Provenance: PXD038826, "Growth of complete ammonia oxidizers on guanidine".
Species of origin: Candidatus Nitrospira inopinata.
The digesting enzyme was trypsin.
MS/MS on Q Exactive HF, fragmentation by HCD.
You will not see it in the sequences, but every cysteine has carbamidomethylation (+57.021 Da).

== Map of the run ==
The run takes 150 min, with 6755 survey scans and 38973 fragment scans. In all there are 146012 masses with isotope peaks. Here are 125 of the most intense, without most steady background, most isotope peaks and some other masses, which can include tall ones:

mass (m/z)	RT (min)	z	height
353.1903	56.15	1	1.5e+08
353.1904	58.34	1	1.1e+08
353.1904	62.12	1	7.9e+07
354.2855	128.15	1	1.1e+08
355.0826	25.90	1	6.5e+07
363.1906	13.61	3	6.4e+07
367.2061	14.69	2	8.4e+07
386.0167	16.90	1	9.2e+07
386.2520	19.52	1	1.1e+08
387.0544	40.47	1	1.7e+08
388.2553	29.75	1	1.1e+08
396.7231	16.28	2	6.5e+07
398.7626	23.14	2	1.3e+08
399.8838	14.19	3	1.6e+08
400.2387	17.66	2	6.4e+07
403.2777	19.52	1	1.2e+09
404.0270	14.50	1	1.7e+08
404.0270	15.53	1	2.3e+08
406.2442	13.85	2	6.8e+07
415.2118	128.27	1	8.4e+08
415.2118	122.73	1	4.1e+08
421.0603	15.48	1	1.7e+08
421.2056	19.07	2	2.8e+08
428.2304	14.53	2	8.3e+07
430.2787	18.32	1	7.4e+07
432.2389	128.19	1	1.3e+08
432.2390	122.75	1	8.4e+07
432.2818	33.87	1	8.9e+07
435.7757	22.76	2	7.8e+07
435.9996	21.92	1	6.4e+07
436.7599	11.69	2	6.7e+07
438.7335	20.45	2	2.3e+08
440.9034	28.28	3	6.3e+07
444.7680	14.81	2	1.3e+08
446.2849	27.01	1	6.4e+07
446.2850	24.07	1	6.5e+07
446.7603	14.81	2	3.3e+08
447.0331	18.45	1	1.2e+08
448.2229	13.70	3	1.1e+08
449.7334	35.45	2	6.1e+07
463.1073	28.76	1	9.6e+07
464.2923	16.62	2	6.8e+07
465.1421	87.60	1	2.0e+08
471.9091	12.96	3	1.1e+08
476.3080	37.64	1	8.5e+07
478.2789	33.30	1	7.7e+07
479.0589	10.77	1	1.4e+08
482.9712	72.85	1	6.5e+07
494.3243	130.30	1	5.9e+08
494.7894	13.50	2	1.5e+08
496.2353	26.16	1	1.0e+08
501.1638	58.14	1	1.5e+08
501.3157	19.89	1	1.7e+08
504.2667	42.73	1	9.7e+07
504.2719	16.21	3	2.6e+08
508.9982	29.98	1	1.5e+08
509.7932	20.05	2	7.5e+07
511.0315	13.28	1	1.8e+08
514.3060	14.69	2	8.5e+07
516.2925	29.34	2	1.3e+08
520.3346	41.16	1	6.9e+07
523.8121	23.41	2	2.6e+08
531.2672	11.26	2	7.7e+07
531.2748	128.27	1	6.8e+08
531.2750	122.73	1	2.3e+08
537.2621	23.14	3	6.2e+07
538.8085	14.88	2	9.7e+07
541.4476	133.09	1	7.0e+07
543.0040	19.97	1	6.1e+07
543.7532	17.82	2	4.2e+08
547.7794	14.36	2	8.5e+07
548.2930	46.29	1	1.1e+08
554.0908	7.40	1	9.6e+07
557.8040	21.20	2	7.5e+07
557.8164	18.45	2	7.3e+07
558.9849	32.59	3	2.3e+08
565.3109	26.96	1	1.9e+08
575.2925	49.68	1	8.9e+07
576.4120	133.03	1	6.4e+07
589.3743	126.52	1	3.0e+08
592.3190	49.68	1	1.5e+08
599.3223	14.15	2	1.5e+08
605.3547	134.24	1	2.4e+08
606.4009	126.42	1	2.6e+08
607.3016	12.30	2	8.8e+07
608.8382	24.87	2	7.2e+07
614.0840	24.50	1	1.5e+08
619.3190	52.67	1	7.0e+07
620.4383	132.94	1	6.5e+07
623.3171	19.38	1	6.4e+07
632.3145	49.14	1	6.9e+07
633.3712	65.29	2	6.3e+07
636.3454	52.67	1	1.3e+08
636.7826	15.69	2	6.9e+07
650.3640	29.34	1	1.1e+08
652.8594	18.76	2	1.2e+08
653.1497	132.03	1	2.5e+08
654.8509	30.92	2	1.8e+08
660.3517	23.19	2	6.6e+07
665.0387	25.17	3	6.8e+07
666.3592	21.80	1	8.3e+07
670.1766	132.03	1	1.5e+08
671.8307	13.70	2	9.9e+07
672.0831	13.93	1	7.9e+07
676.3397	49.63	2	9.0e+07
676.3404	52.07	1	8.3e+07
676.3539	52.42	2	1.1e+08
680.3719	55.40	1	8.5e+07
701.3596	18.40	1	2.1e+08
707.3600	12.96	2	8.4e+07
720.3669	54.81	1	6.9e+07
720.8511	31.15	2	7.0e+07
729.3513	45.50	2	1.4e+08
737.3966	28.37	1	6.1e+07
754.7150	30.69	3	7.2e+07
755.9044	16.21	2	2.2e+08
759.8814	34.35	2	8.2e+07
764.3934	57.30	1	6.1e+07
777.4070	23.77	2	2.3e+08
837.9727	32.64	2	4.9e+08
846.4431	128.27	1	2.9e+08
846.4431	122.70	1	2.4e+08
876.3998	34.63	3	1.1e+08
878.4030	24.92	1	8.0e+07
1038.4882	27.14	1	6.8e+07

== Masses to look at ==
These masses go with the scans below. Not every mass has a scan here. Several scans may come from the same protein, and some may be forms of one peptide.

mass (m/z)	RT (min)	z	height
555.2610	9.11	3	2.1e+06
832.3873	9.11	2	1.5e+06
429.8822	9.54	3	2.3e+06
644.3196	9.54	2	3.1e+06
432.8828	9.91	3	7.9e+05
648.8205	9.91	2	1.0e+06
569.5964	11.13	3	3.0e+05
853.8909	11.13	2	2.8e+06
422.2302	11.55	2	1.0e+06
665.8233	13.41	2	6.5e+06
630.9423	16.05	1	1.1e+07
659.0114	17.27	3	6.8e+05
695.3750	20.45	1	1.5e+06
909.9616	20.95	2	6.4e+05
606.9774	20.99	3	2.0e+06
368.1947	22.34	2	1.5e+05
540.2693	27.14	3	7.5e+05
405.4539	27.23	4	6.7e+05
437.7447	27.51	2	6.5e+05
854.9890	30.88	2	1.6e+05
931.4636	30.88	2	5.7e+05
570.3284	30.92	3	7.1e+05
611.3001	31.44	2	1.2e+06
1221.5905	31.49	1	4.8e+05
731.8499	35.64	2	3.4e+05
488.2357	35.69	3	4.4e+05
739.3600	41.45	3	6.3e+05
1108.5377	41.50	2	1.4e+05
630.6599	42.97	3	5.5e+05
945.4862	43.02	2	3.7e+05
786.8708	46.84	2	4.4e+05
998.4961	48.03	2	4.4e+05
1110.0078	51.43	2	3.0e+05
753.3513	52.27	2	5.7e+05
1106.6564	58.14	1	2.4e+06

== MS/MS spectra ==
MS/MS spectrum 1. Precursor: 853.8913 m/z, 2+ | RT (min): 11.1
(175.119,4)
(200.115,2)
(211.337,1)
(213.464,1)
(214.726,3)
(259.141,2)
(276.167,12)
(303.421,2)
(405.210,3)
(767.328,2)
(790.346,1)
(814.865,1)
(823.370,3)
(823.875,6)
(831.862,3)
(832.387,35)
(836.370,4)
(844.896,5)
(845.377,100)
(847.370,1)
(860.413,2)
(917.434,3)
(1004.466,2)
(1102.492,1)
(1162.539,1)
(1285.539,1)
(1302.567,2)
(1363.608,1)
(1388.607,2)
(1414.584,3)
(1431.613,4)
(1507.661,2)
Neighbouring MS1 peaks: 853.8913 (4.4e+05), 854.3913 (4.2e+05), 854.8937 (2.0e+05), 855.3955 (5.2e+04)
Peak annotations: 175.119 = y(1) +R; 276.167 = y(2) +T; 405.210 = y(3) +E; 860.413 = y(8); 917.434 = y(9) +G; 1004.466 = y(10) +S; 1162.539 = y(12) +GT; 1363.608 = y(15) +GGS; 1507.661 = y(17) +GS; 200.115 = b(1) +[+43.0058]-R; 790.346 = b(9); 847.370 = b(10) +G; 1102.492 = b(13) +PSA; 1302.567 = b(15) +AE; 1431.613 = b(16) +E; 259.141 = y(2)-NH3; 1285.539 = b(15)-NH3; 1414.584 = b(16)-NH3; 845.377 = precursor-NH3(2+)
Assignment: [+43.0058]-RGSGGSGTSGPSAAEETR (highly likely)

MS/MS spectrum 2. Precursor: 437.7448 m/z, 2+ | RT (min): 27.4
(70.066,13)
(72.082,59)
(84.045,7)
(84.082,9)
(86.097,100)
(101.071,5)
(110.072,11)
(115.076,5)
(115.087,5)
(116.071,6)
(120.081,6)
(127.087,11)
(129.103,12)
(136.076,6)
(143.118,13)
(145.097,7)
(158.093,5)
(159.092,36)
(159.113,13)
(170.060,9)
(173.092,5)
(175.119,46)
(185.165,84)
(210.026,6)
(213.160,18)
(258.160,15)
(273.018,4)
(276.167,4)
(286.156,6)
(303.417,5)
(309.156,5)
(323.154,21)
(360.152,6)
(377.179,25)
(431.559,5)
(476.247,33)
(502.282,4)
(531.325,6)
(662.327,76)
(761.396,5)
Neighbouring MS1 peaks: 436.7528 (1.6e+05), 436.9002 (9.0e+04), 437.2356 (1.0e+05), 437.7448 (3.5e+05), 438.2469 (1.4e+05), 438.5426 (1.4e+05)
Peak annotations: 175.119 = y(1) +R; 377.179 = y(3) +SD; 476.247 = y(4) +V; 662.327 = y(5) +W; 761.396 = y(6) +V; 213.160 = b(2) +LV; 158.093 = y(1)-NH3; 360.152 = y(3)-NH3; 323.154 = y(5)-NH3(2+); 185.165 = a(2); 258.160 = int(VW-CO); 286.156 = int(VW); 72.082 = imm. V; 86.097 = imm. L/I; 159.092 = imm. W
Assignment: LVWVSDR (almost certain)

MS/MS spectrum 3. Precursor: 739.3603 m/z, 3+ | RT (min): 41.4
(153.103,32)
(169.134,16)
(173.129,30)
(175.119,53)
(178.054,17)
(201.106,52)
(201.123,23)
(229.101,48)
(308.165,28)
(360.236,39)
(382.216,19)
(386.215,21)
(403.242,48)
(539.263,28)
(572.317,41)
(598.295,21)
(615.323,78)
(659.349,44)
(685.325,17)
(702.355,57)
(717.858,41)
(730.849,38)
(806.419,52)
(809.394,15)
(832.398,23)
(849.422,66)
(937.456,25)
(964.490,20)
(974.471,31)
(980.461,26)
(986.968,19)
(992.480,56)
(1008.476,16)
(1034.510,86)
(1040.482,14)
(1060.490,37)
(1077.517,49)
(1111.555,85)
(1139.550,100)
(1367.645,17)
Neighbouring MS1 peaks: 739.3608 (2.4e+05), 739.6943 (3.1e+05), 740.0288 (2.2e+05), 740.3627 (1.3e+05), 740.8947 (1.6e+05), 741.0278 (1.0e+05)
Peak annotations: 175.119 = y(1) +R; 403.242 = y(3) +GK[+43.0058]; 615.323 = y(5) +PD; 308.165 = y(5)(2+); 702.355 = y(6) +S; 849.422 = y(7) +F; 980.461 = y(8) +M; 1077.517 = y(9) +P; 539.263 = y(9)(2+); 1008.476 = y(17)(2+); 201.123 = b(2) +VT; 992.480 = b(9); 1139.550 = b(10) +F; 1367.645 = b(12) +PM; 386.215 = y(3)-NH3; 598.295 = y(5)-NH3; 685.325 = y(6)-NH3; 832.398 = y(7)-NH3; 1060.490 = y(9)-NH3; 974.471 = b(9)-H2O; 173.129 = a(2); 964.490 = a(9); 1111.555 = a(10); 201.106 = int(PM-CO); 229.101 = int(PM)
Assignment: VTTEGRFNSFPMFSPDGK[+43.0058]R (highly likely)

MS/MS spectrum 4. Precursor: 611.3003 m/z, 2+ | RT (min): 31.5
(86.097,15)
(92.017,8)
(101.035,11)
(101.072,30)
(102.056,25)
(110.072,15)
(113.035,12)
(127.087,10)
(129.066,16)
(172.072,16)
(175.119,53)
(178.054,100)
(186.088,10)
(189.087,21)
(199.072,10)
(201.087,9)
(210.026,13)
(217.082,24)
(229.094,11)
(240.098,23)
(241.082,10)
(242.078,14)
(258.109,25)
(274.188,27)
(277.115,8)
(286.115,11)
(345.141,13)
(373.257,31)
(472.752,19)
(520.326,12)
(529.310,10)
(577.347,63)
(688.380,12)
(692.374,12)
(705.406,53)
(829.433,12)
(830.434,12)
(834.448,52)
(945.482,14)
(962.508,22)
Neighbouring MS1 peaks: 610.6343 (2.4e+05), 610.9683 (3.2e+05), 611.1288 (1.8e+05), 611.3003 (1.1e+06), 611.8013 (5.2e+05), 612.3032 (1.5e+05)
Peak annotations: 175.119 = y(1) +R; 274.188 = y(2) +V; 373.257 = y(3) +V; 520.326 = y(4) +F; 577.347 = y(5) +G; 705.406 = y(6) +Q; 834.448 = y(7) +E; 962.508 = y(8) +Q; 688.380 = y(6)-NH3; 945.482 = y(8)-NH3; 472.752 = y(8)-H2O(2+); 242.078 = b(2)-H2O; 186.088 = int(QG); 240.098 = int(EQ-H2O); 258.109 = int(EQ); 101.072 = imm. Q; 102.056 = imm. E
Assignment: [+43.0058]-SEQEQGFVVR (highly likely)

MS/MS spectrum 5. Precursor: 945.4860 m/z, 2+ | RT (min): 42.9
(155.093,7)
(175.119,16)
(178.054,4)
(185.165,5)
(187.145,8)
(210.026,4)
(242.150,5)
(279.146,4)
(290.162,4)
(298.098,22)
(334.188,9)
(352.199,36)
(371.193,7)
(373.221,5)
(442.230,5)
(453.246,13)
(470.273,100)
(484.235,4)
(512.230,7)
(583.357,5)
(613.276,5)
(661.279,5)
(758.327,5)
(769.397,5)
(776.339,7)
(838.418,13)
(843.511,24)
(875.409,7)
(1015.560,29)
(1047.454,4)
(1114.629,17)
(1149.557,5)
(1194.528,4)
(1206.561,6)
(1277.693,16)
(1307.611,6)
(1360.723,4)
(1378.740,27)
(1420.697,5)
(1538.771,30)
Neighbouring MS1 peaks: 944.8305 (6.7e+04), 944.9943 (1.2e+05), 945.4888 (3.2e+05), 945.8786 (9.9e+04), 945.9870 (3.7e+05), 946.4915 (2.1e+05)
Peak annotations: 175.119 = y(1) +R; 373.221 = y(3) +PT; 470.273 = y(4) +P; 583.357 = y(5) +I; 843.511 = y(7) +FL; 1015.560 = y(9) +GD; 1114.629 = y(10) +V; 1277.693 = y(11) +Y; 1378.740 = y(12) +T; 1538.771 = y(13) +C; 838.418 = y(14)(2+) +H; 352.199 = b(3) +TIH; 512.230 = b(4) +C; 613.276 = b(5) +T; 776.339 = b(6) +Y; 875.409 = b(7) +V; 1047.454 = b(9) +GD; 1194.528 = b(10) +F; 1307.611 = b(11) +L; 1420.697 = b(12) +I; 453.246 = y(4)-NH3; 1360.723 = y(12)-H2O; 334.188 = b(3)-H2O; 758.327 = b(6)-H2O; 187.145 = a(2); 484.235 = a(4); 298.098 = int(HC)
Assignment: TIHCTYVGDFLIPPTR (almost certain)

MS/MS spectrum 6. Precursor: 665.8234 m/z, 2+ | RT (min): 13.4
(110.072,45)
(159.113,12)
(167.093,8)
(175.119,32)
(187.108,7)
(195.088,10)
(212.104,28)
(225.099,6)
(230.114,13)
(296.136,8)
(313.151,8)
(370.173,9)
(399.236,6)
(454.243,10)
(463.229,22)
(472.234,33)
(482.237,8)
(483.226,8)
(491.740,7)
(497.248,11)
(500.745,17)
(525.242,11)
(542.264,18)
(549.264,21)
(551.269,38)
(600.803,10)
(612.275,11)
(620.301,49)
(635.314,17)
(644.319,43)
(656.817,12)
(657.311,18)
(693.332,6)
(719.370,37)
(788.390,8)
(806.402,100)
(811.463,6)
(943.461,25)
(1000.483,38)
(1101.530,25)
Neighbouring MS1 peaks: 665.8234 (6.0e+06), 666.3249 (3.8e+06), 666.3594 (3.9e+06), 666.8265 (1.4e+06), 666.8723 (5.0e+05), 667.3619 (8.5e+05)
Peak annotations: 175.119 = y(1) +R; 549.264 = y(5); 620.301 = y(6) +A; 719.370 = y(7) +V; 806.402 = y(8) +S; 943.461 = y(9) +H; 472.234 = y(9)(2+); 1000.483 = y(10) +G; 500.745 = y(10)(2+); 1101.530 = y(11) +T; 551.269 = y(11)(2+); 600.803 = y(12)(2+) +V; 230.114 = b(2) +[+43.0058]-SV; 525.242 = b(5) +TGH; 612.275 = b(6) +S; 788.390 = y(8)-H2O; 463.229 = y(9)-H2O(2+); 491.740 = y(10)-H2O(2+); 542.264 = y(11)-H2O(2+); 212.104 = b(2)-H2O; 313.151 = b(3)-H2O; 370.173 = b(4)-H2O; 693.332 = b(7)-H2O; 497.248 = a(5); 656.817 = precursor-H2O(2+); 657.311 = precursor-NH3(2+); 159.113 = int(SV-CO); 167.093 = int(GH-CO); 187.108 = int(SV); 195.088 = int(GH); 225.099 = int(HS); 296.136 = int(TGH); 110.072 = imm. H
Assignment: [+43.0058]-SVTGHSVAGSTER (highly likely)

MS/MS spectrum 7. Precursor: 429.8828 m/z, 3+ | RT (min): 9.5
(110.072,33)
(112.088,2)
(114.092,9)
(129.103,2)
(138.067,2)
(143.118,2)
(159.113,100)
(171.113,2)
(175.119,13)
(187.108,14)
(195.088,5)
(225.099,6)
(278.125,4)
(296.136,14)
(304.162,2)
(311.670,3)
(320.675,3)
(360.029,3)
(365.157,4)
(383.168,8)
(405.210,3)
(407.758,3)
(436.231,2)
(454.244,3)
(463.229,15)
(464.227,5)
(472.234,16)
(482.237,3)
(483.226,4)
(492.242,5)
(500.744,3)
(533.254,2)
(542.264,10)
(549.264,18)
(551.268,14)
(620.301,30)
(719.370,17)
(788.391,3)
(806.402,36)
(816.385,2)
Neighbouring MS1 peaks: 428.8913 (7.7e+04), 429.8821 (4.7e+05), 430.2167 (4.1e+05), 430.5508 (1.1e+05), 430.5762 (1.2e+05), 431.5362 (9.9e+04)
Against scan 6, the neutral mass is about 43.01 Da lighter. Shared peaks include scan 6's y(1), y(5), y(6), y(7), y(8), y(9)(2+), y(10)(2+) and y(11)(2+). Shifted by that mass: that scan's b(2) to 187.108, b(5) to 482.237.
Peak annotations: 175.119 = y(1) +R; 304.162 = y(2) +E; 405.210 = y(3) +T; 492.242 = y(4) +S; 549.264 = y(5) +G; 620.301 = y(6) +A; 719.370 = y(7) +V; 806.402 = y(8) +S; 472.234 = y(9)(2+) +H; 500.744 = y(10)(2+) +G; 551.268 = y(11)(2+) +T; 187.108 = b(2) +SV; 482.237 = b(5) +TGH; 788.391 = y(8)-H2O; 463.229 = y(9)-H2O(2+); 542.264 = y(11)-H2O(2+); 464.227 = b(5)-H2O; 159.113 = a(2); 454.244 = a(5); 143.118 = int(VA-CO); 171.113 = int(VA); 195.088 = int(GH); 225.099 = int(HS); 278.125 = int(TGH-H2O); 296.136 = int(TGH); 383.168 = int(TGHS); 110.072 = imm. H; 112.088 = imm. R-NH3
Assignment: SVTGHSVAGSTER (almost certain)

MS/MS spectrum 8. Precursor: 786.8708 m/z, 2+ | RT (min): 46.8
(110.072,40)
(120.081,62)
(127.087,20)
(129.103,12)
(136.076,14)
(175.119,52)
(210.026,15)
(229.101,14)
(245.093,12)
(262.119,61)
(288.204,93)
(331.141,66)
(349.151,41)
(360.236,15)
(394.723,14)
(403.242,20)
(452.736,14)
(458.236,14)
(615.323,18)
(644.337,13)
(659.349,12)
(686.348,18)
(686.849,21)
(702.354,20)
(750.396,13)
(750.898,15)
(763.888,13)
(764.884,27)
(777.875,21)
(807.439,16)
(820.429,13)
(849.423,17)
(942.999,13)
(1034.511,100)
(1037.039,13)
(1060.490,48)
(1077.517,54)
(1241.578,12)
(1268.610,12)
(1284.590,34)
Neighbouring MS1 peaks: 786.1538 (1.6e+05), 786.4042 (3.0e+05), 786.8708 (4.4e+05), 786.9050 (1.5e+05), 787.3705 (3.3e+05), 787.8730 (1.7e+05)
Compared with scan 3, this peptide measures about 643.33 Da lighter. Shared peaks include that scan's y(1), y(3), y(5), y(6), y(7) and y(9). Shifted by that mass: scan 3's b(9) to 349.151 (b(3) here).
Peak annotations: 175.119 = y(1) +R; 403.242 = y(3) +GK[+43.0058]; 615.323 = y(5) +PD; 702.354 = y(6) +S; 849.423 = y(7) +F; 1077.517 = y(9) +PM; 262.119 = b(2) +FN; 349.151 = b(3) +S; 1060.490 = y(9)-NH3; 245.093 = b(2)-NH3; 331.141 = b(3)-H2O; 229.101 = int(PM); 120.081 = imm. F
Assignment: FNSFPMFSPDGK[+43.0058]R (highly likely)

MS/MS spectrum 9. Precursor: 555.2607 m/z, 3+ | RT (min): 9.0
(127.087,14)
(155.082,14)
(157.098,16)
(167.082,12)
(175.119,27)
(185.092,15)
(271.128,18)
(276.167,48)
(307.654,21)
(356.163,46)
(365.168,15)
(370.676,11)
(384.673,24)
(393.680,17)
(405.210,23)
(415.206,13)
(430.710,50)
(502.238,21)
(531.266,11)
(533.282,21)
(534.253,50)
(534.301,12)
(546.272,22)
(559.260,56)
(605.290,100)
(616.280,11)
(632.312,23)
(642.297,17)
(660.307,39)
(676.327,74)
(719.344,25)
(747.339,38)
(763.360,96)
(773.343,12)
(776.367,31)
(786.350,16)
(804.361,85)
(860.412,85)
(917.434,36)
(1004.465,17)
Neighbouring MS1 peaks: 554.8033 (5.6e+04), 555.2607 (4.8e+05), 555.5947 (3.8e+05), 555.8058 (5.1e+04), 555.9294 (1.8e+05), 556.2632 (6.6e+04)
Against scan 1, the neutral mass is about 43.01 Da lighter. Shared peaks include scan 1's y(1), y(2), y(3), y(8), y(9) and y(10). Shifted by that mass: scan 1's b(9) to 747.339, b(10) to 804.361.
Peak annotations: 175.119 = y(1) +R; 276.167 = y(2) +T; 405.210 = y(3) +E; 534.253 = y(4) +E; 605.290 = y(5) +A; 676.327 = y(6) +A; 763.360 = y(7) +S; 860.412 = y(8) +P; 430.710 = y(8)(2+); 917.434 = y(9) +G; 1004.465 = y(10) +S; 415.206 = b(5); 502.238 = b(6) +S; 559.260 = b(7) +G; 660.307 = b(8) +T; 747.339 = b(9) +S; 804.361 = b(10) +G; 616.280 = y(13)-H2O(2+); 271.128 = b(7)-H2O(2+); 642.297 = b(8)-H2O; 365.168 = b(9)-H2O(2+); 786.350 = b(10)-H2O; 393.680 = b(10)-H2O(2+); 531.266 = a(7); 632.312 = a(8); 719.344 = a(9); 776.367 = a(10); 127.087 = int(GP-CO); 155.082 = int(GP); 157.098 = int(PS-CO); 167.082 = int(PS-H2O); 185.092 = int(PS)
Assignment: RGSGGSGTSGPSAAEETR (almost certain)

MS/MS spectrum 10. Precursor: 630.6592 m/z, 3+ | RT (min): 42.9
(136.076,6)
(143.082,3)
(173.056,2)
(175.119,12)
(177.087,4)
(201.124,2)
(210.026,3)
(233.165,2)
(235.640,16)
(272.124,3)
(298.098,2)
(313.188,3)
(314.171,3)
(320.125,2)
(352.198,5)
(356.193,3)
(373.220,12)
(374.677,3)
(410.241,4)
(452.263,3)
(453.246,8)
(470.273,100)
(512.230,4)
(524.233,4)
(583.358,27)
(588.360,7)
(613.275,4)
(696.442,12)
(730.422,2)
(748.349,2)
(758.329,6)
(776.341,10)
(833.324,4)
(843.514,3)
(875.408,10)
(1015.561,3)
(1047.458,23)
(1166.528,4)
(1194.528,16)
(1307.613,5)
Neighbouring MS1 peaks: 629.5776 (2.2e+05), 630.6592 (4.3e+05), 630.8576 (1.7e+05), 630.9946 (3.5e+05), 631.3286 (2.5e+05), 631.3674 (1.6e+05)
The same neutral mass as scan 5, in a different charge state and at about the same time. The peaks in common include that scan's b(10), b(11), y(1), y(3), y(4), y(5), y(7) and y(9).
Peak annotations: 175.119 = y(1) +R; 373.220 = y(3) +PT; 470.273 = y(4) +P; 235.640 = y(4)(2+); 583.358 = y(5) +I; 696.442 = y(6) +L; 843.514 = y(7) +F; 1015.561 = y(9) +GD; 352.198 = b(3) +TIH; 512.230 = b(4) +C; 613.275 = b(5) +T; 776.341 = b(6) +Y; 875.408 = b(7) +V; 1047.458 = b(9) +GD; 524.233 = b(9)(2+); 1194.528 = b(10) +F; 1307.613 = b(11) +L; 356.193 = y(3)-NH3; 452.263 = y(4)-H2O; 453.246 = y(4)-NH3; 758.329 = b(6)-H2O; 748.349 = a(6); 1166.528 = a(10); 173.056 = int(GD); 272.124 = int(VGD); 298.098 = int(HC); 320.125 = int(GDF); 136.076 = imm. Y
Assignment: TIHCTYVGDFLIPPTR (almost certain)

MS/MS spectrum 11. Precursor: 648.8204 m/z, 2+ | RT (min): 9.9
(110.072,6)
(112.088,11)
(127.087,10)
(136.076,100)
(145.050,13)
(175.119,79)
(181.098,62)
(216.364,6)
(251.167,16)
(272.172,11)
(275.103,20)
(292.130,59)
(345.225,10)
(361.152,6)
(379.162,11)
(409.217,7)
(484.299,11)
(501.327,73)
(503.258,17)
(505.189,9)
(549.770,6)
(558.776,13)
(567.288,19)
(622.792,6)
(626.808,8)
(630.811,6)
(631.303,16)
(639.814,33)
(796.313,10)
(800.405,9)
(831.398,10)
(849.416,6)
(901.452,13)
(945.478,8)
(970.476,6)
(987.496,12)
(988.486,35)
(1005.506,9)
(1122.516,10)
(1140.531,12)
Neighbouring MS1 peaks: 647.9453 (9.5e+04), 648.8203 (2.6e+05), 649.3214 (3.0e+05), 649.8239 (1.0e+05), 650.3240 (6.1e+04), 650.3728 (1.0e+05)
Peak annotations: 175.119 = y(1) +R; 501.327 = y(4) +GIR; 409.217 = y(8)(2+); 1005.506 = y(10) +ST; 503.258 = y(10)(2+); 567.288 = y(11)(2+) +Q; 292.130 = b(2) +YQ; 379.162 = b(3) +S; 796.313 = b(8); 1122.516 = b(11) +GIR; 484.299 = y(4)-NH3; 800.405 = y(8)-NH3; 901.452 = y(9)-NH3; 987.496 = y(10)-H2O; 988.486 = y(10)-NH3; 558.776 = y(11)-NH3(2+); 275.103 = b(2)-NH3; 361.152 = b(3)-H2O; 639.814 = precursor-H2O(2+); 112.088 = imm. R-NH3; 136.076 = imm. Y
Assignment: YQSTGSGDGIRR (almost certain)

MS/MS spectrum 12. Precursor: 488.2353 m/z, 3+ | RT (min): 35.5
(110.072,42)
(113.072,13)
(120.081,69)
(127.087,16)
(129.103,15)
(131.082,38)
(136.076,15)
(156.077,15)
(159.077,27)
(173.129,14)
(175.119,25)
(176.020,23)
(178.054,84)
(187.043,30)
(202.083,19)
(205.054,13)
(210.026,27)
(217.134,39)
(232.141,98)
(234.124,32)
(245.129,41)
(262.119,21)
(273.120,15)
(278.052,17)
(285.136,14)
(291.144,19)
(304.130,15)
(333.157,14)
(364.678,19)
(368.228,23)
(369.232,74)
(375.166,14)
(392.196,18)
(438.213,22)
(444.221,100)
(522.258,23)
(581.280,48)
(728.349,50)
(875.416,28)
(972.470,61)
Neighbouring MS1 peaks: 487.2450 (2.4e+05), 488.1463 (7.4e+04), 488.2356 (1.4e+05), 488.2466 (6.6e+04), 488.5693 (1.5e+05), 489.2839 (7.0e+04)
Peak annotations: 175.119 = y(1) +R; 232.141 = y(2) +G; 444.221 = y(4) +PD; 581.280 = y(5) +H; 291.144 = y(5)(2+); 728.349 = y(6) +F; 364.678 = y(6)(2+); 875.416 = y(7) +F; 438.213 = y(7)(2+); 972.470 = y(8) +P; 522.258 = y(9)(2+) +A; 159.077 = b(2) +AS; 273.120 = b(3) +N; 131.082 = a(2); 202.083 = int(SN); 217.134 = int(PF-CO); 234.124 = int(NF-CO); 245.129 = int(PF); 262.119 = int(NF); 285.136 = int(FH); 333.157 = int(NFA); 392.196 = int(PFF); 110.072 = imm. H; 120.081 = imm. F
Assignment: ASNFAPFFHPDGR (almost certain)

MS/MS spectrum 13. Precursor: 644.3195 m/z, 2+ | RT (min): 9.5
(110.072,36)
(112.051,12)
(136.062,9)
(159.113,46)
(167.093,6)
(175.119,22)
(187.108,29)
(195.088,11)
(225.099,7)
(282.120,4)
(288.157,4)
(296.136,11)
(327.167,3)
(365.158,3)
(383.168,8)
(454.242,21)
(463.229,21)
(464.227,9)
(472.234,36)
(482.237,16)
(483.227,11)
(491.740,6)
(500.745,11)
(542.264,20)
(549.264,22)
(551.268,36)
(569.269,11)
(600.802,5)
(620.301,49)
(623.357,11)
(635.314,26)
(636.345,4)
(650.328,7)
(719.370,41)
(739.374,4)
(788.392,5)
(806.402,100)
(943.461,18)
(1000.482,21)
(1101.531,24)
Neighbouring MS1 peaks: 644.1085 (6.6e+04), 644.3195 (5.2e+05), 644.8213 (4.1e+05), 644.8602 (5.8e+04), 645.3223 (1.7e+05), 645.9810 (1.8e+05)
Same neutral mass as scan 7, in a different charge state and at about the same time. The peaks in common include that scan's y(1), y(5), y(6), y(7), y(8), y(9)(2+), y(10)(2+) and y(11)(2+).
Peak annotations: 175.119 = y(1) +R; 549.264 = y(5); 620.301 = y(6) +A; 719.370 = y(7) +V; 806.402 = y(8) +S; 943.461 = y(9) +H; 472.234 = y(9)(2+); 1000.482 = y(10) +G; 500.745 = y(10)(2+); 1101.531 = y(11) +T; 551.268 = y(11)(2+); 600.802 = y(12)(2+) +V; 187.108 = b(2) +SV; 288.157 = b(3) +T; 482.237 = b(5) +GH; 569.269 = b(6) +S; 739.374 = b(8) +VA; 788.392 = y(8)-H2O; 463.229 = y(9)-H2O(2+); 491.740 = y(10)-H2O(2+); 542.264 = y(11)-H2O(2+); 327.167 = b(4)-H2O; 464.227 = b(5)-H2O; 650.328 = b(7)-H2O; 159.113 = a(2); 454.242 = a(5); 635.314 = precursor-H2O(2+); 167.093 = int(GH-CO); 195.088 = int(GH); 225.099 = int(HS); 282.120 = int(GHS); 296.136 = int(TGH); 383.168 = int(TGHS); 110.072 = imm. H
Assignment: SVTGHSVAGSTER (almost certain)

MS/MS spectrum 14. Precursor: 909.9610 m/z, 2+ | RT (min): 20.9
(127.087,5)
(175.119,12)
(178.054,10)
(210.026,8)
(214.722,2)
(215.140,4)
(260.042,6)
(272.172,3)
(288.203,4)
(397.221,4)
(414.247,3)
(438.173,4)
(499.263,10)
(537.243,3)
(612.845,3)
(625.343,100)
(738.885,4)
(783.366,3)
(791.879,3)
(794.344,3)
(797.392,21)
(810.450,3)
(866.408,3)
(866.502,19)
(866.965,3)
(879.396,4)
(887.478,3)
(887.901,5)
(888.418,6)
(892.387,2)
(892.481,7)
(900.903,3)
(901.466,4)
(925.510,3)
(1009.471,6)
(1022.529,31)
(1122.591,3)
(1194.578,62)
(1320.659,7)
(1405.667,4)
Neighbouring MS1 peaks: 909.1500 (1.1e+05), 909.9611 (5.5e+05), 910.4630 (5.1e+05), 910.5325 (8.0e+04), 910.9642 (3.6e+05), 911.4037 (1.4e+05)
Peak annotations: 175.119 = y(1) +R; 414.247 = y(4) +PAA; 625.343 = y(6) +PN; 797.392 = y(8) +GD; 1009.471 = y(10) +PN[+0.9840]; 1320.659 = y(13) +PTL; 738.885 = y(14)(2+) +R; 499.263 = b(4); 810.450 = b(7) +PTL; 1022.529 = b(9) +PN[+0.9840]; 1194.578 = b(11) +GD; 1405.667 = b(13) +PN; 397.221 = y(4)-NH3; 215.140 = int(TL)
Assignment: VNERPTLPN[+0.9840]GDPNPAAR (highly likely)

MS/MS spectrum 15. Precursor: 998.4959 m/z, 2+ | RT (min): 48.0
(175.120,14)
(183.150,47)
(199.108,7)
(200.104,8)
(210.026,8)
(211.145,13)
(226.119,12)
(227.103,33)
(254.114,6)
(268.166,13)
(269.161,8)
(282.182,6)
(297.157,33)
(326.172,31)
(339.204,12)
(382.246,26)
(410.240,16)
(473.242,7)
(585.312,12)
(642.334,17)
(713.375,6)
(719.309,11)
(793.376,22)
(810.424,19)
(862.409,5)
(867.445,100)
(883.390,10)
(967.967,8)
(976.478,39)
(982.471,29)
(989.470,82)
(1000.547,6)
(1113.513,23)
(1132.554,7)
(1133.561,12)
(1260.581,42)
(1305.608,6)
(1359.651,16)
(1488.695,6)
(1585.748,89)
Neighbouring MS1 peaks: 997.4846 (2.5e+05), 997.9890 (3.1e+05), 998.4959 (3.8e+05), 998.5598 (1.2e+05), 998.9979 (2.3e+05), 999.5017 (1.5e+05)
Peak annotations: 175.120 = y(1) +R; 585.312 = y(5); 642.334 = y(6) +G; 713.375 = y(7) +A; 810.424 = y(8) +P; 867.445 = y(9) +G; 982.471 = y(10) +D; 1113.513 = y(11) +M; 1260.581 = y(12) +F; 1359.651 = y(13) +V; 1488.695 = y(14) +E; 1585.748 = y(15) +P; 793.376 = y(15)(2+); 200.104 = b(3) +AGA; 297.157 = b(4) +P; 410.240 = b(5) +I; 269.161 = a(4); 382.246 = a(5); 183.150 = int(PI-CO); 199.108 = int(PE-CO); 211.145 = int(PI); 226.119 = int(GAP); 227.103 = int(PE); 282.182 = int(API); 326.172 = int(PEV); 339.204 = int(GAPI); 473.242 = int(PEVF); 719.309 = int(PEVFMD)
Assignment: AGAPIPEVFMDGPAGPAQNR with an M+1 precursor (almost certain)

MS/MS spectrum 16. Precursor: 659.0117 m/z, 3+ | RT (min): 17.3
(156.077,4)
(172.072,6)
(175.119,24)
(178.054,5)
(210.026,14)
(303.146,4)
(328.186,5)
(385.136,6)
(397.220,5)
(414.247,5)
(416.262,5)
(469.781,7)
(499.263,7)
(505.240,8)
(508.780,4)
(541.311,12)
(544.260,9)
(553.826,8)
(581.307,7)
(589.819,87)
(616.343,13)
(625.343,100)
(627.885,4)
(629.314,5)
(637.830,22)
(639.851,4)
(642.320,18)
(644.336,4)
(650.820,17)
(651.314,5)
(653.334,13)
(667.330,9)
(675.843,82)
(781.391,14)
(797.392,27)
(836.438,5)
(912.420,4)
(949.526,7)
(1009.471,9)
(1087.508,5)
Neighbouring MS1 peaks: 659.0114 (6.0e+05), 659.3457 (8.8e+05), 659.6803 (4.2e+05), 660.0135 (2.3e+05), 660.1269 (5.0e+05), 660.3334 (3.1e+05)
Compared with scan 14, the neutral mass is about 156.11 Da heavier. Recurring here: that scan's y(1), y(4), y(6), y(8) and y(10).
Peak annotations: 175.119 = y(1) +R; 414.247 = y(4) +PAA; 625.343 = y(6) +PN; 797.392 = y(8) +GD; 912.420 = y(9) +N[+0.9840]; 1009.471 = y(10) +P; 505.240 = y(10)(2+); 499.263 = b(4); 328.186 = b(5)(2+) +R; 589.819 = b(10)(2+); 675.843 = b(12)(2+) +GD; 781.391 = b(14)(2+) +PN; 397.220 = y(4)-NH3; 836.438 = b(7)-NH3; 949.526 = b(8)-NH3; 581.307 = b(10)-NH3(2+); 667.330 = b(12)-NH3(2+); 653.334 = precursor-NH3(3+); 385.136 = int(PN[+0.9840]GD)
Assignment: RVNERPTLPN[+0.9840]GDPNPAAR (highly likely)

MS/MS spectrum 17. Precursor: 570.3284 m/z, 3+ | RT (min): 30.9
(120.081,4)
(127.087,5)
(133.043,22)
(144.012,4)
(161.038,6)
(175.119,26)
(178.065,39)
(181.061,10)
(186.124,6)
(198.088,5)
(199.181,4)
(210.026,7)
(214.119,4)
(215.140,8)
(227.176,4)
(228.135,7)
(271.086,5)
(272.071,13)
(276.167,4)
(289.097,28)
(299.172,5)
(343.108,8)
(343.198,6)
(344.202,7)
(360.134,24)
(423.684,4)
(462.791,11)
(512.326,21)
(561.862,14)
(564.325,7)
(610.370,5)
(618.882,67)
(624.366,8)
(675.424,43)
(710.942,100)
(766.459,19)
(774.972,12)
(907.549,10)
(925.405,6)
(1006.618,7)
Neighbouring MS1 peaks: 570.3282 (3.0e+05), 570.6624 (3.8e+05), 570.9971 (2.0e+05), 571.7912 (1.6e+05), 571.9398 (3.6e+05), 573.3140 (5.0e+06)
Peak annotations: 175.119 = y(1) +R; 462.791 = y(8)(2+); 512.326 = y(9)(2+) +V; 561.862 = y(10)(2+) +V; 618.882 = y(11)(2+) +N; 675.424 = y(12)(2+) +I; 710.942 = y(13)(2+) +A; 774.972 = y(14)(2+) +Q; 289.097 = b(2) +CQ; 360.134 = b(3) +A; 907.549 = y(8)-NH3; 1006.618 = y(9)-NH3; 610.370 = y(11)-NH3(2+); 766.459 = y(14)-NH3(2+); 271.086 = b(2)-H2O; 272.071 = b(2)-NH3; 343.108 = b(3)-NH3; 133.043 = a(1); 564.325 = precursor-H2O(3+); 186.124 = int(NV-CO); 199.181 = int(II-CO); 214.119 = int(NV); 227.176 = int(II); 228.135 = int(IN); 299.172 = int(AIN)
Assignment: CQAINVVGRPNIIVR (almost certain)

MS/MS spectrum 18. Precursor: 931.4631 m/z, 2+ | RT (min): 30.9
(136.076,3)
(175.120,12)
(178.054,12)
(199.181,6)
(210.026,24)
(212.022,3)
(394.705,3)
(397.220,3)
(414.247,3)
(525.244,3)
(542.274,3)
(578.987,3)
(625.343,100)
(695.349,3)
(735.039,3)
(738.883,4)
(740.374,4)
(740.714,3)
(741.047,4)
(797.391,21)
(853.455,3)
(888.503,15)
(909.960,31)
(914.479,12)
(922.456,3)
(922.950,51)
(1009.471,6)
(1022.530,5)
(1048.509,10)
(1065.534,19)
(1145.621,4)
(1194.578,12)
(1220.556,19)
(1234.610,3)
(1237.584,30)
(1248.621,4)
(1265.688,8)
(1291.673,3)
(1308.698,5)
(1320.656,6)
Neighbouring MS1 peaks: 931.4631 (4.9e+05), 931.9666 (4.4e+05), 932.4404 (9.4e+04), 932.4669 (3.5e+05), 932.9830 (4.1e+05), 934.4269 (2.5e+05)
Peak annotations: 175.120 = y(1) +R; 414.247 = y(4) +PAA; 625.343 = y(6) +PN; 740.374 = y(7) +D; 797.391 = y(8) +G; 1065.534 = b(9); 1237.584 = b(11) +GD; 397.220 = y(4)-NH3; 525.244 = b(4)-H2O; 1048.509 = b(9)-NH3; 1220.556 = b(11)-NH3; 922.456 = precursor-H2O(2+); 922.950 = precursor-NH3(2+)
Assignment: VNE[+43.9898]RPTLPNGDPNPAAR (less likely)

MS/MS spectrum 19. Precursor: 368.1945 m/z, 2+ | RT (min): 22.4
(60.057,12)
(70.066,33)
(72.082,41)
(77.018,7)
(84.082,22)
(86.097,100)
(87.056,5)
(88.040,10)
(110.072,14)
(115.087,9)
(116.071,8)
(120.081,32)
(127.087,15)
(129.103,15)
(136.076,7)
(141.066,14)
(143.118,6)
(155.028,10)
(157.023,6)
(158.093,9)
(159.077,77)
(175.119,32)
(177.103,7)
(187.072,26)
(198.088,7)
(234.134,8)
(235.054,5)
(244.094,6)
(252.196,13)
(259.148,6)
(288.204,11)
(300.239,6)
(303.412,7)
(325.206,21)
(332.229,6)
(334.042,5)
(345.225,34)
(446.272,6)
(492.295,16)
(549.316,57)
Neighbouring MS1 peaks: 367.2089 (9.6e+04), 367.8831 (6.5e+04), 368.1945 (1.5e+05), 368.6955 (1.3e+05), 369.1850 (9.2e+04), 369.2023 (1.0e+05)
Peak annotations: 175.119 = y(1) +R; 288.204 = y(2) +I; 345.225 = y(3) +G; 492.295 = y(4) +F; 549.316 = y(5) +G; 187.072 = b(2) +DA; 244.094 = b(3) +G; 158.093 = y(1)-NH3; 88.040 = a(1); 159.077 = a(2); 86.097 = imm. L/I; 120.081 = imm. F
Assignment: DAGFGIR (highly likely)

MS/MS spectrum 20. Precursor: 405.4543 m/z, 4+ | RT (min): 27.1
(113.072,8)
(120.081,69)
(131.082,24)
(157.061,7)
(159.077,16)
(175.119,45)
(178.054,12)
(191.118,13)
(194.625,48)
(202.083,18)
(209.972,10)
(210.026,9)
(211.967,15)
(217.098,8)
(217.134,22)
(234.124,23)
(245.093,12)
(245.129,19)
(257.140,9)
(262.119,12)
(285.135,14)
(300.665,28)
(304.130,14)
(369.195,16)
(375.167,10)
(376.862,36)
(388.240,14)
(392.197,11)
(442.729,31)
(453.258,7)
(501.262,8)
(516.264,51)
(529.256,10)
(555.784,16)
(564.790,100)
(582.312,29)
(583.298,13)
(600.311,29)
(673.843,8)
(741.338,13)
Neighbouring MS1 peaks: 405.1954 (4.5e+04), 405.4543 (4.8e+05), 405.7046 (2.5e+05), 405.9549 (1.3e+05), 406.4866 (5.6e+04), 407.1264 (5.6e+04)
Against scan 12, the neutral mass is about 156.10 Da heavier. The peaks in common include scan 12's b(2) and y(1). Shifted by that mass, divided by the ion's charge: scan 12's y(2) to 388.240 (y(3) here), y(5)(2+) to 369.195 (y(6)(2+) here), y(6)(2+) to 442.729 (y(7)(2+) here), y(7)(2+) to 516.264 (y(8)(2+) here).
Peak annotations: 175.119 = y(1) +R; 388.240 = y(3) +GR; 194.625 = y(3)(2+); 300.665 = y(5)(2+) +PD; 369.195 = y(6)(2+) +H; 442.729 = y(7)(2+) +F; 516.264 = y(8)(2+) +F; 564.790 = y(9)(2+) +P; 376.862 = y(9)(3+); 673.843 = y(11)(2+) +FA; 159.077 = b(2) +AS; 582.312 = y(5)-H2O; 583.298 = y(5)-NH3; 555.784 = y(9)-H2O(2+); 131.082 = a(2); 202.083 = int(SN); 217.134 = int(PF-CO); 234.124 = int(NF-CO); 245.129 = int(PF); 257.140 = int(FH-CO); 262.119 = int(NF); 285.135 = int(FH); 392.197 = int(PFF); 529.256 = int(PFFH); 741.338 = int(PFFHPD); 120.081 = imm. F
Assignment: ASNFAPFFHPDGRR (almost certain)

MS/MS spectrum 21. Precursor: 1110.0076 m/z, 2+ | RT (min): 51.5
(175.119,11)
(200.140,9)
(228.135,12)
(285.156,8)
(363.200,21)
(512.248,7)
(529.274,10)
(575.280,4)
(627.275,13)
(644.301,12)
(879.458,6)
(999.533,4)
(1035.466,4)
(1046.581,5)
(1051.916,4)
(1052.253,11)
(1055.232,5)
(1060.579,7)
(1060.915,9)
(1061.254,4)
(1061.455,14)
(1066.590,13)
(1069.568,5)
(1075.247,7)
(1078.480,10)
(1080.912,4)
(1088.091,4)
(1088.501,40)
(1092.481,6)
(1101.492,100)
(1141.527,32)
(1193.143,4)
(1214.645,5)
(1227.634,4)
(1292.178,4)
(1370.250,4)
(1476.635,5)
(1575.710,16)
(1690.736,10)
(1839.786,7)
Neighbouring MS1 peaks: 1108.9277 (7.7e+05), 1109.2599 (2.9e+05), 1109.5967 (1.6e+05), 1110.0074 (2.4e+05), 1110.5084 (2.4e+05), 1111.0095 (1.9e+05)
Peak annotations: 175.119 = y(1) +R; 363.200 = y(3) +ST; 575.280 = y(5) +PD; 1141.527 = y(11); 1476.635 = y(14) +GYD; 1575.710 = y(15) +V; 1690.736 = y(16) +D; 529.274 = b(4); 644.301 = b(5) +D; 1078.480 = b(9); 512.248 = b(4)-NH3; 627.275 = b(5)-NH3; 1061.455 = b(9)-NH3; 1839.786 = b(17)-NH3; 1101.492 = precursor-NH3(2+)
Assignment: [+43.0058]-RLTDDVGYDGGAFFSPDSTR (less likely)

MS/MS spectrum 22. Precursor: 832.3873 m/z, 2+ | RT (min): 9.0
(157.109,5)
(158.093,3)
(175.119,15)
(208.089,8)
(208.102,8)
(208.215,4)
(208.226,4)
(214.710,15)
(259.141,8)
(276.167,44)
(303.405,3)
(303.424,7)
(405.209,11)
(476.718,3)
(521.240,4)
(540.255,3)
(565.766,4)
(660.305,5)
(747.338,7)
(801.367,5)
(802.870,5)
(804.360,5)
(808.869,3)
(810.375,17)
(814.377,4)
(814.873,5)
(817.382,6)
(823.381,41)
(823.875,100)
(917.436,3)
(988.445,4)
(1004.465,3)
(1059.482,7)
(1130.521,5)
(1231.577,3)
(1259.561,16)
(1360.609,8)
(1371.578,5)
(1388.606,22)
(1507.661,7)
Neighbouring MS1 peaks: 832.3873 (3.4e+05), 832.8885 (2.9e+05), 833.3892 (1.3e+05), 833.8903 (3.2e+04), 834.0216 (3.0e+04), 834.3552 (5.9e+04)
Same neutral mass as scan 9, in a different charge state and at about the same time. Recurring here: that scan's b(8), b(9), b(10), y(1), y(2), y(3), y(9) and y(10).
Peak annotations: 175.119 = y(1) +R; 276.167 = y(2) +T; 405.209 = y(3) +E; 917.436 = y(9); 1004.465 = y(10) +S; 1507.661 = y(17); 660.305 = b(8); 747.338 = b(9) +S; 804.360 = b(10) +G; 988.445 = b(12) +PS; 1059.482 = b(13) +A; 1130.521 = b(14) +A; 565.766 = b(14)(2+); 1259.561 = b(15) +E; 1388.606 = b(16) +E; 157.109 = y(1)-H2O; 158.093 = y(1)-NH3; 259.141 = y(2)-NH3; 521.240 = b(13)-H2O(2+); 1371.578 = b(16)-NH3; 1360.609 = a(16); 823.381 = precursor-H2O(2+); 823.875 = precursor-NH3(2+)
Assignment: RGSGGSGTSGPSAAEETR (almost certain)

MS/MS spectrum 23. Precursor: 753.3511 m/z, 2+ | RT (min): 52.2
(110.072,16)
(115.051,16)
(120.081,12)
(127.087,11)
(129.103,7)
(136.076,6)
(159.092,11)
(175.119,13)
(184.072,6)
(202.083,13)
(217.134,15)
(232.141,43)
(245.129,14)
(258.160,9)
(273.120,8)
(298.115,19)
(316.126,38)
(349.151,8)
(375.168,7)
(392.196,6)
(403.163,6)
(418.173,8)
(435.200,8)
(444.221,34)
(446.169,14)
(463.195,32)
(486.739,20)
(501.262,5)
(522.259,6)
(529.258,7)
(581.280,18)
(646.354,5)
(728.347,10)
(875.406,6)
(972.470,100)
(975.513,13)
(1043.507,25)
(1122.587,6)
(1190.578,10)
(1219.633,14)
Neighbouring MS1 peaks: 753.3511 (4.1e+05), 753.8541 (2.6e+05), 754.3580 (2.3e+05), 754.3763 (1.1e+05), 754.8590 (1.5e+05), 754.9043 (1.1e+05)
Relative to scan 12, the neutral mass is about 43.00 Da heavier. Recurring here: scan 12's y(1), y(2), y(4), y(5), y(6), y(8) and y(9)(2+). Shifted by that mass: scan 12's b(2) to 202.083, b(3) to 316.126.
Peak annotations: 175.119 = y(1) +R; 232.141 = y(2) +G; 444.221 = y(4) +PD; 581.280 = y(5) +H; 728.347 = y(6) +F; 972.470 = y(8) +PF; 486.739 = y(8)(2+); 1043.507 = y(9) +A; 522.259 = y(9)(2+); 1190.578 = y(10) +F; 115.051 = b(1) +[+43.0058]-A; 202.083 = b(2) +S; 316.126 = b(3) +N; 463.195 = b(4) +F; 184.072 = b(2)-H2O; 298.115 = b(3)-H2O; 446.169 = b(4)-NH3; 435.200 = a(4); 217.134 = int(PF-CO); 245.129 = int(PF); 349.151 = int(SNF); 392.196 = int(PFF); 529.258 = int(PFFH); 110.072 = imm. H; 120.081 = imm. F
Assignment: [+43.0058]-ASNFAPFFHPDGR (highly likely)

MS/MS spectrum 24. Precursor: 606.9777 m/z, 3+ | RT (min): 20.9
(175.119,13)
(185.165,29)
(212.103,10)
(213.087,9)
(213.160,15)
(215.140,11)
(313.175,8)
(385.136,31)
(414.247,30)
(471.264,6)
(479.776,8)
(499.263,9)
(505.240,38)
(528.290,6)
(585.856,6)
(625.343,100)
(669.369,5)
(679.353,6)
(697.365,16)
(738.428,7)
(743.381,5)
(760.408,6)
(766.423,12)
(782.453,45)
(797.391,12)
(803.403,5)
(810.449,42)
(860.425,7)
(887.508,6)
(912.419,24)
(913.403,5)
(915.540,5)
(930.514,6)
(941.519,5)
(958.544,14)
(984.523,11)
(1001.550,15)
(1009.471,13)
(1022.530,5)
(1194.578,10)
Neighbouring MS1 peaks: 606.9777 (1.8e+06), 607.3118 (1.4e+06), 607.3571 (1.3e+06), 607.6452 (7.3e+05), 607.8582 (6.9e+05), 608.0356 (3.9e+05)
The same neutral mass as scan 14, in a different charge state and at about the same time. The peaks in common include that scan's b(7), b(9), b(11), y(1), y(4), y(6), y(8) and y(10).
Peak annotations: 175.119 = y(1) +R; 414.247 = y(4) +PAA; 528.290 = y(5) +N; 625.343 = y(6) +P; 313.175 = y(6)(2+); 797.391 = y(8) +GD; 912.419 = y(9) +N[+0.9840]; 1009.471 = y(10) +P; 505.240 = y(10)(2+); 803.403 = y(15)(2+); 860.425 = y(16)(2+) +N; 499.263 = b(4); 697.365 = b(6) +PT; 810.449 = b(7) +L; 1022.530 = b(9) +PN[+0.9840]; 1194.578 = b(11) +GD; 679.353 = b(6)-H2O; 669.369 = a(6); 782.453 = a(7); 212.103 = int(PN); 213.087 = int(PN[+0.9840]); 215.140 = int(TL); 385.136 = int(PN[+0.9840]GD)
Assignment: VNERPTLPN[+0.9840]GDPNPAAR (almost certain)

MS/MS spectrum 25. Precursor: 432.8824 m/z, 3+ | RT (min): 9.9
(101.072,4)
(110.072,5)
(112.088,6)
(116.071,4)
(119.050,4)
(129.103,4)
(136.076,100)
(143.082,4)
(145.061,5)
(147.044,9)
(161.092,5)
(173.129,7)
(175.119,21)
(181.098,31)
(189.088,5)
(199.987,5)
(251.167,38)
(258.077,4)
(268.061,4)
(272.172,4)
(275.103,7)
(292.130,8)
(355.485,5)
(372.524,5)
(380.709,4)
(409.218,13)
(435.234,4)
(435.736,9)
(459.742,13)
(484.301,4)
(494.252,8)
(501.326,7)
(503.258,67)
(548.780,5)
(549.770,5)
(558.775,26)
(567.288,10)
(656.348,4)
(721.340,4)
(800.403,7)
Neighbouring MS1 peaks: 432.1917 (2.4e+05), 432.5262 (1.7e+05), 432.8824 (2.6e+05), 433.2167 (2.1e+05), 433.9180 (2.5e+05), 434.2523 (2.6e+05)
Same neutral mass as scan 11, at another charge and at about the same time. The peaks in common include scan 11's b(2), y(1), y(4), y(8)(2+), y(10)(2+) and y(11)(2+).
Peak annotations: 175.119 = y(1) +R; 501.326 = y(4) +GIR; 251.167 = y(4)(2+); 380.709 = y(7)(2+) +SGD; 409.218 = y(8)(2+) +G; 459.742 = y(9)(2+) +T; 503.258 = y(10)(2+) +S; 567.288 = y(11)(2+) +Q; 292.130 = b(2) +YQ; 484.301 = y(4)-NH3; 656.348 = y(6)-NH3; 800.403 = y(8)-NH3; 494.252 = y(10)-H2O(2+); 558.775 = y(11)-NH3(2+); 275.103 = b(2)-NH3; 145.061 = int(GS); 161.092 = int(ST-CO); 189.088 = int(ST); 101.072 = imm. Q; 112.088 = imm. R-NH3; 136.076 = imm. Y
Assignment: YQSTGSGDGIRR (almost certain)

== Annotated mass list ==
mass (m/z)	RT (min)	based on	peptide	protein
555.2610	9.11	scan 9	RGSGGSGTSGPSAAEETR	DUF1844 domain-containing protein (A0A0S4KRV4)
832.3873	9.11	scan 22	RGSGGSGTSGPSAAEETR	DUF1844 domain-containing protein (A0A0S4KRV4)
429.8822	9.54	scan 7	SVTGHSVAGSTER	TolB protein (A0A0S4KSI6)
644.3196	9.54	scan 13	SVTGHSVAGSTER	TolB protein (A0A0S4KSI6)
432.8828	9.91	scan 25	YQSTGSGDGIRR	PBP domain-containing protein (A0A0S4KYC1)
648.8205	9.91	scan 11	YQSTGSGDGIRR	PBP domain-containing protein (A0A0S4KYC1)
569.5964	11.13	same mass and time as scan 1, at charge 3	[+43.0058]-RGSGGSGTSGPSAAEETR	DUF1844 domain-containing protein (A0A0S4KRV4)
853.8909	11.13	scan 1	[+43.0058]-RGSGGSGTSGPSAAEETR	DUF1844 domain-containing protein (A0A0S4KRV4)
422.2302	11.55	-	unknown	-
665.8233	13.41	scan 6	[+43.0058]-SVTGHSVAGSTER	TolB protein (A0A0S4KSI6)
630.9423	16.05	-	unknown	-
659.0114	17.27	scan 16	RVNERPTLPN[+0.9840]GDPNPAAR	PBP domain-containing protein (A0A0S4KYC1)
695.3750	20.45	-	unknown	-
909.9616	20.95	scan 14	VNERPTLPN[+0.9840]GDPNPAAR	PBP domain-containing protein (A0A0S4KYC1)
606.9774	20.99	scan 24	VNERPTLPN[+0.9840]GDPNPAAR	PBP domain-containing protein (A0A0S4KYC1)
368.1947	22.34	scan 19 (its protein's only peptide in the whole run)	DAGFGIR	Right handed beta helix domain-containing protein (A0A0S4KLU5) (rests on one peptide)
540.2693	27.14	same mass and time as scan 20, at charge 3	ASNFAPFFHPDGRR	TolB protein (A0A0S4KSI6)
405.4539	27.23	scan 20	ASNFAPFFHPDGRR	TolB protein (A0A0S4KSI6)
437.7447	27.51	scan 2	LVWVSDR	TolB protein (A0A0S4KSI6)
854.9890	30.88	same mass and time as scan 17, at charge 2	CQAINVVGRPNIIVR	PBP domain-containing protein (A0A0S4KYC1)
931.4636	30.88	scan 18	VNE[+43.9898]RPTLPNGDPNPAAR (only a guess)	PBP domain-containing protein (A0A0S4KYC1), if the peptide is right
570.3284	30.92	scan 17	CQAINVVGRPNIIVR	PBP domain-containing protein (A0A0S4KYC1)
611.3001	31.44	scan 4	[+43.0058]-SEQEQGFVVR	DUF1844 domain-containing protein (A0A0S4KRV4)
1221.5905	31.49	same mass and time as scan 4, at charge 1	[+43.0058]-SEQEQGFVVR	DUF1844 domain-containing protein (A0A0S4KRV4)
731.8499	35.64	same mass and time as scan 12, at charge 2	ASNFAPFFHPDGR	TolB protein (A0A0S4KSI6)
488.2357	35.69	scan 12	ASNFAPFFHPDGR	TolB protein (A0A0S4KSI6)
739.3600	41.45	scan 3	VTTEGRFNSFPMFSPDGK[+43.0058]R	TolB protein (A0A0S4KSI6)
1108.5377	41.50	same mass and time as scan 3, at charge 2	VTTEGRFNSFPMFSPDGK[+43.0058]R	TolB protein (A0A0S4KSI6)
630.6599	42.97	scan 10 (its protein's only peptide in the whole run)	TIHCTYVGDFLIPPTR	Uncharacterized protein (A0A0S4KT03) (rests on one peptide)
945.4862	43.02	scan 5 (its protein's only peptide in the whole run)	TIHCTYVGDFLIPPTR	Uncharacterized protein (A0A0S4KT03) (rests on one peptide)
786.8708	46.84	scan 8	FNSFPMFSPDGK[+43.0058]R	TolB protein (A0A0S4KSI6)
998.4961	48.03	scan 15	AGAPIPEVFMDGPAGPAQNR with an M+1 precursor	PBP domain-containing protein (A0A0S4KYC1)
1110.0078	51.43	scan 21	[+43.0058]-RLTDDVGYDGGAFFSPDSTR (only a guess)	TolB protein (A0A0S4KSI6), if the peptide is right
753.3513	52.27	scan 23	[+43.0058]-ASNFAPFFHPDGR	TolB protein (A0A0S4KSI6)
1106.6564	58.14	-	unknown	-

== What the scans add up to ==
- Scans 1, 4, 9 and 22: 2 peptides of DUF1844 domain-containing protein (NITINOP_2229, A0A0S4KRV4, Candidatus Nitrospira). These scans cover residues 2-11 and 14-31 of its 130 residues.
- Scans 2, 3, 6, 7, 8, 12, 13, 20 and 23: 6 peptides of TolB protein (NITINOP_1163, A0A0S4KSI6, Candidatus Nitrospira). These scans cover residues 36-48, 291-304 and 337-362 of its 379 residues. Scan 21 may belong here too.
- Scans 11, 14, 15, 16, 17, 24 and 25: 5 peptides of PBP domain-containing protein (NITINOP_1683, A0A0S4KYC1, Candidatus Nitrospira). These scans cover residues 62-81 and 92-135 of its 532 residues. Scan 18 may belong here too.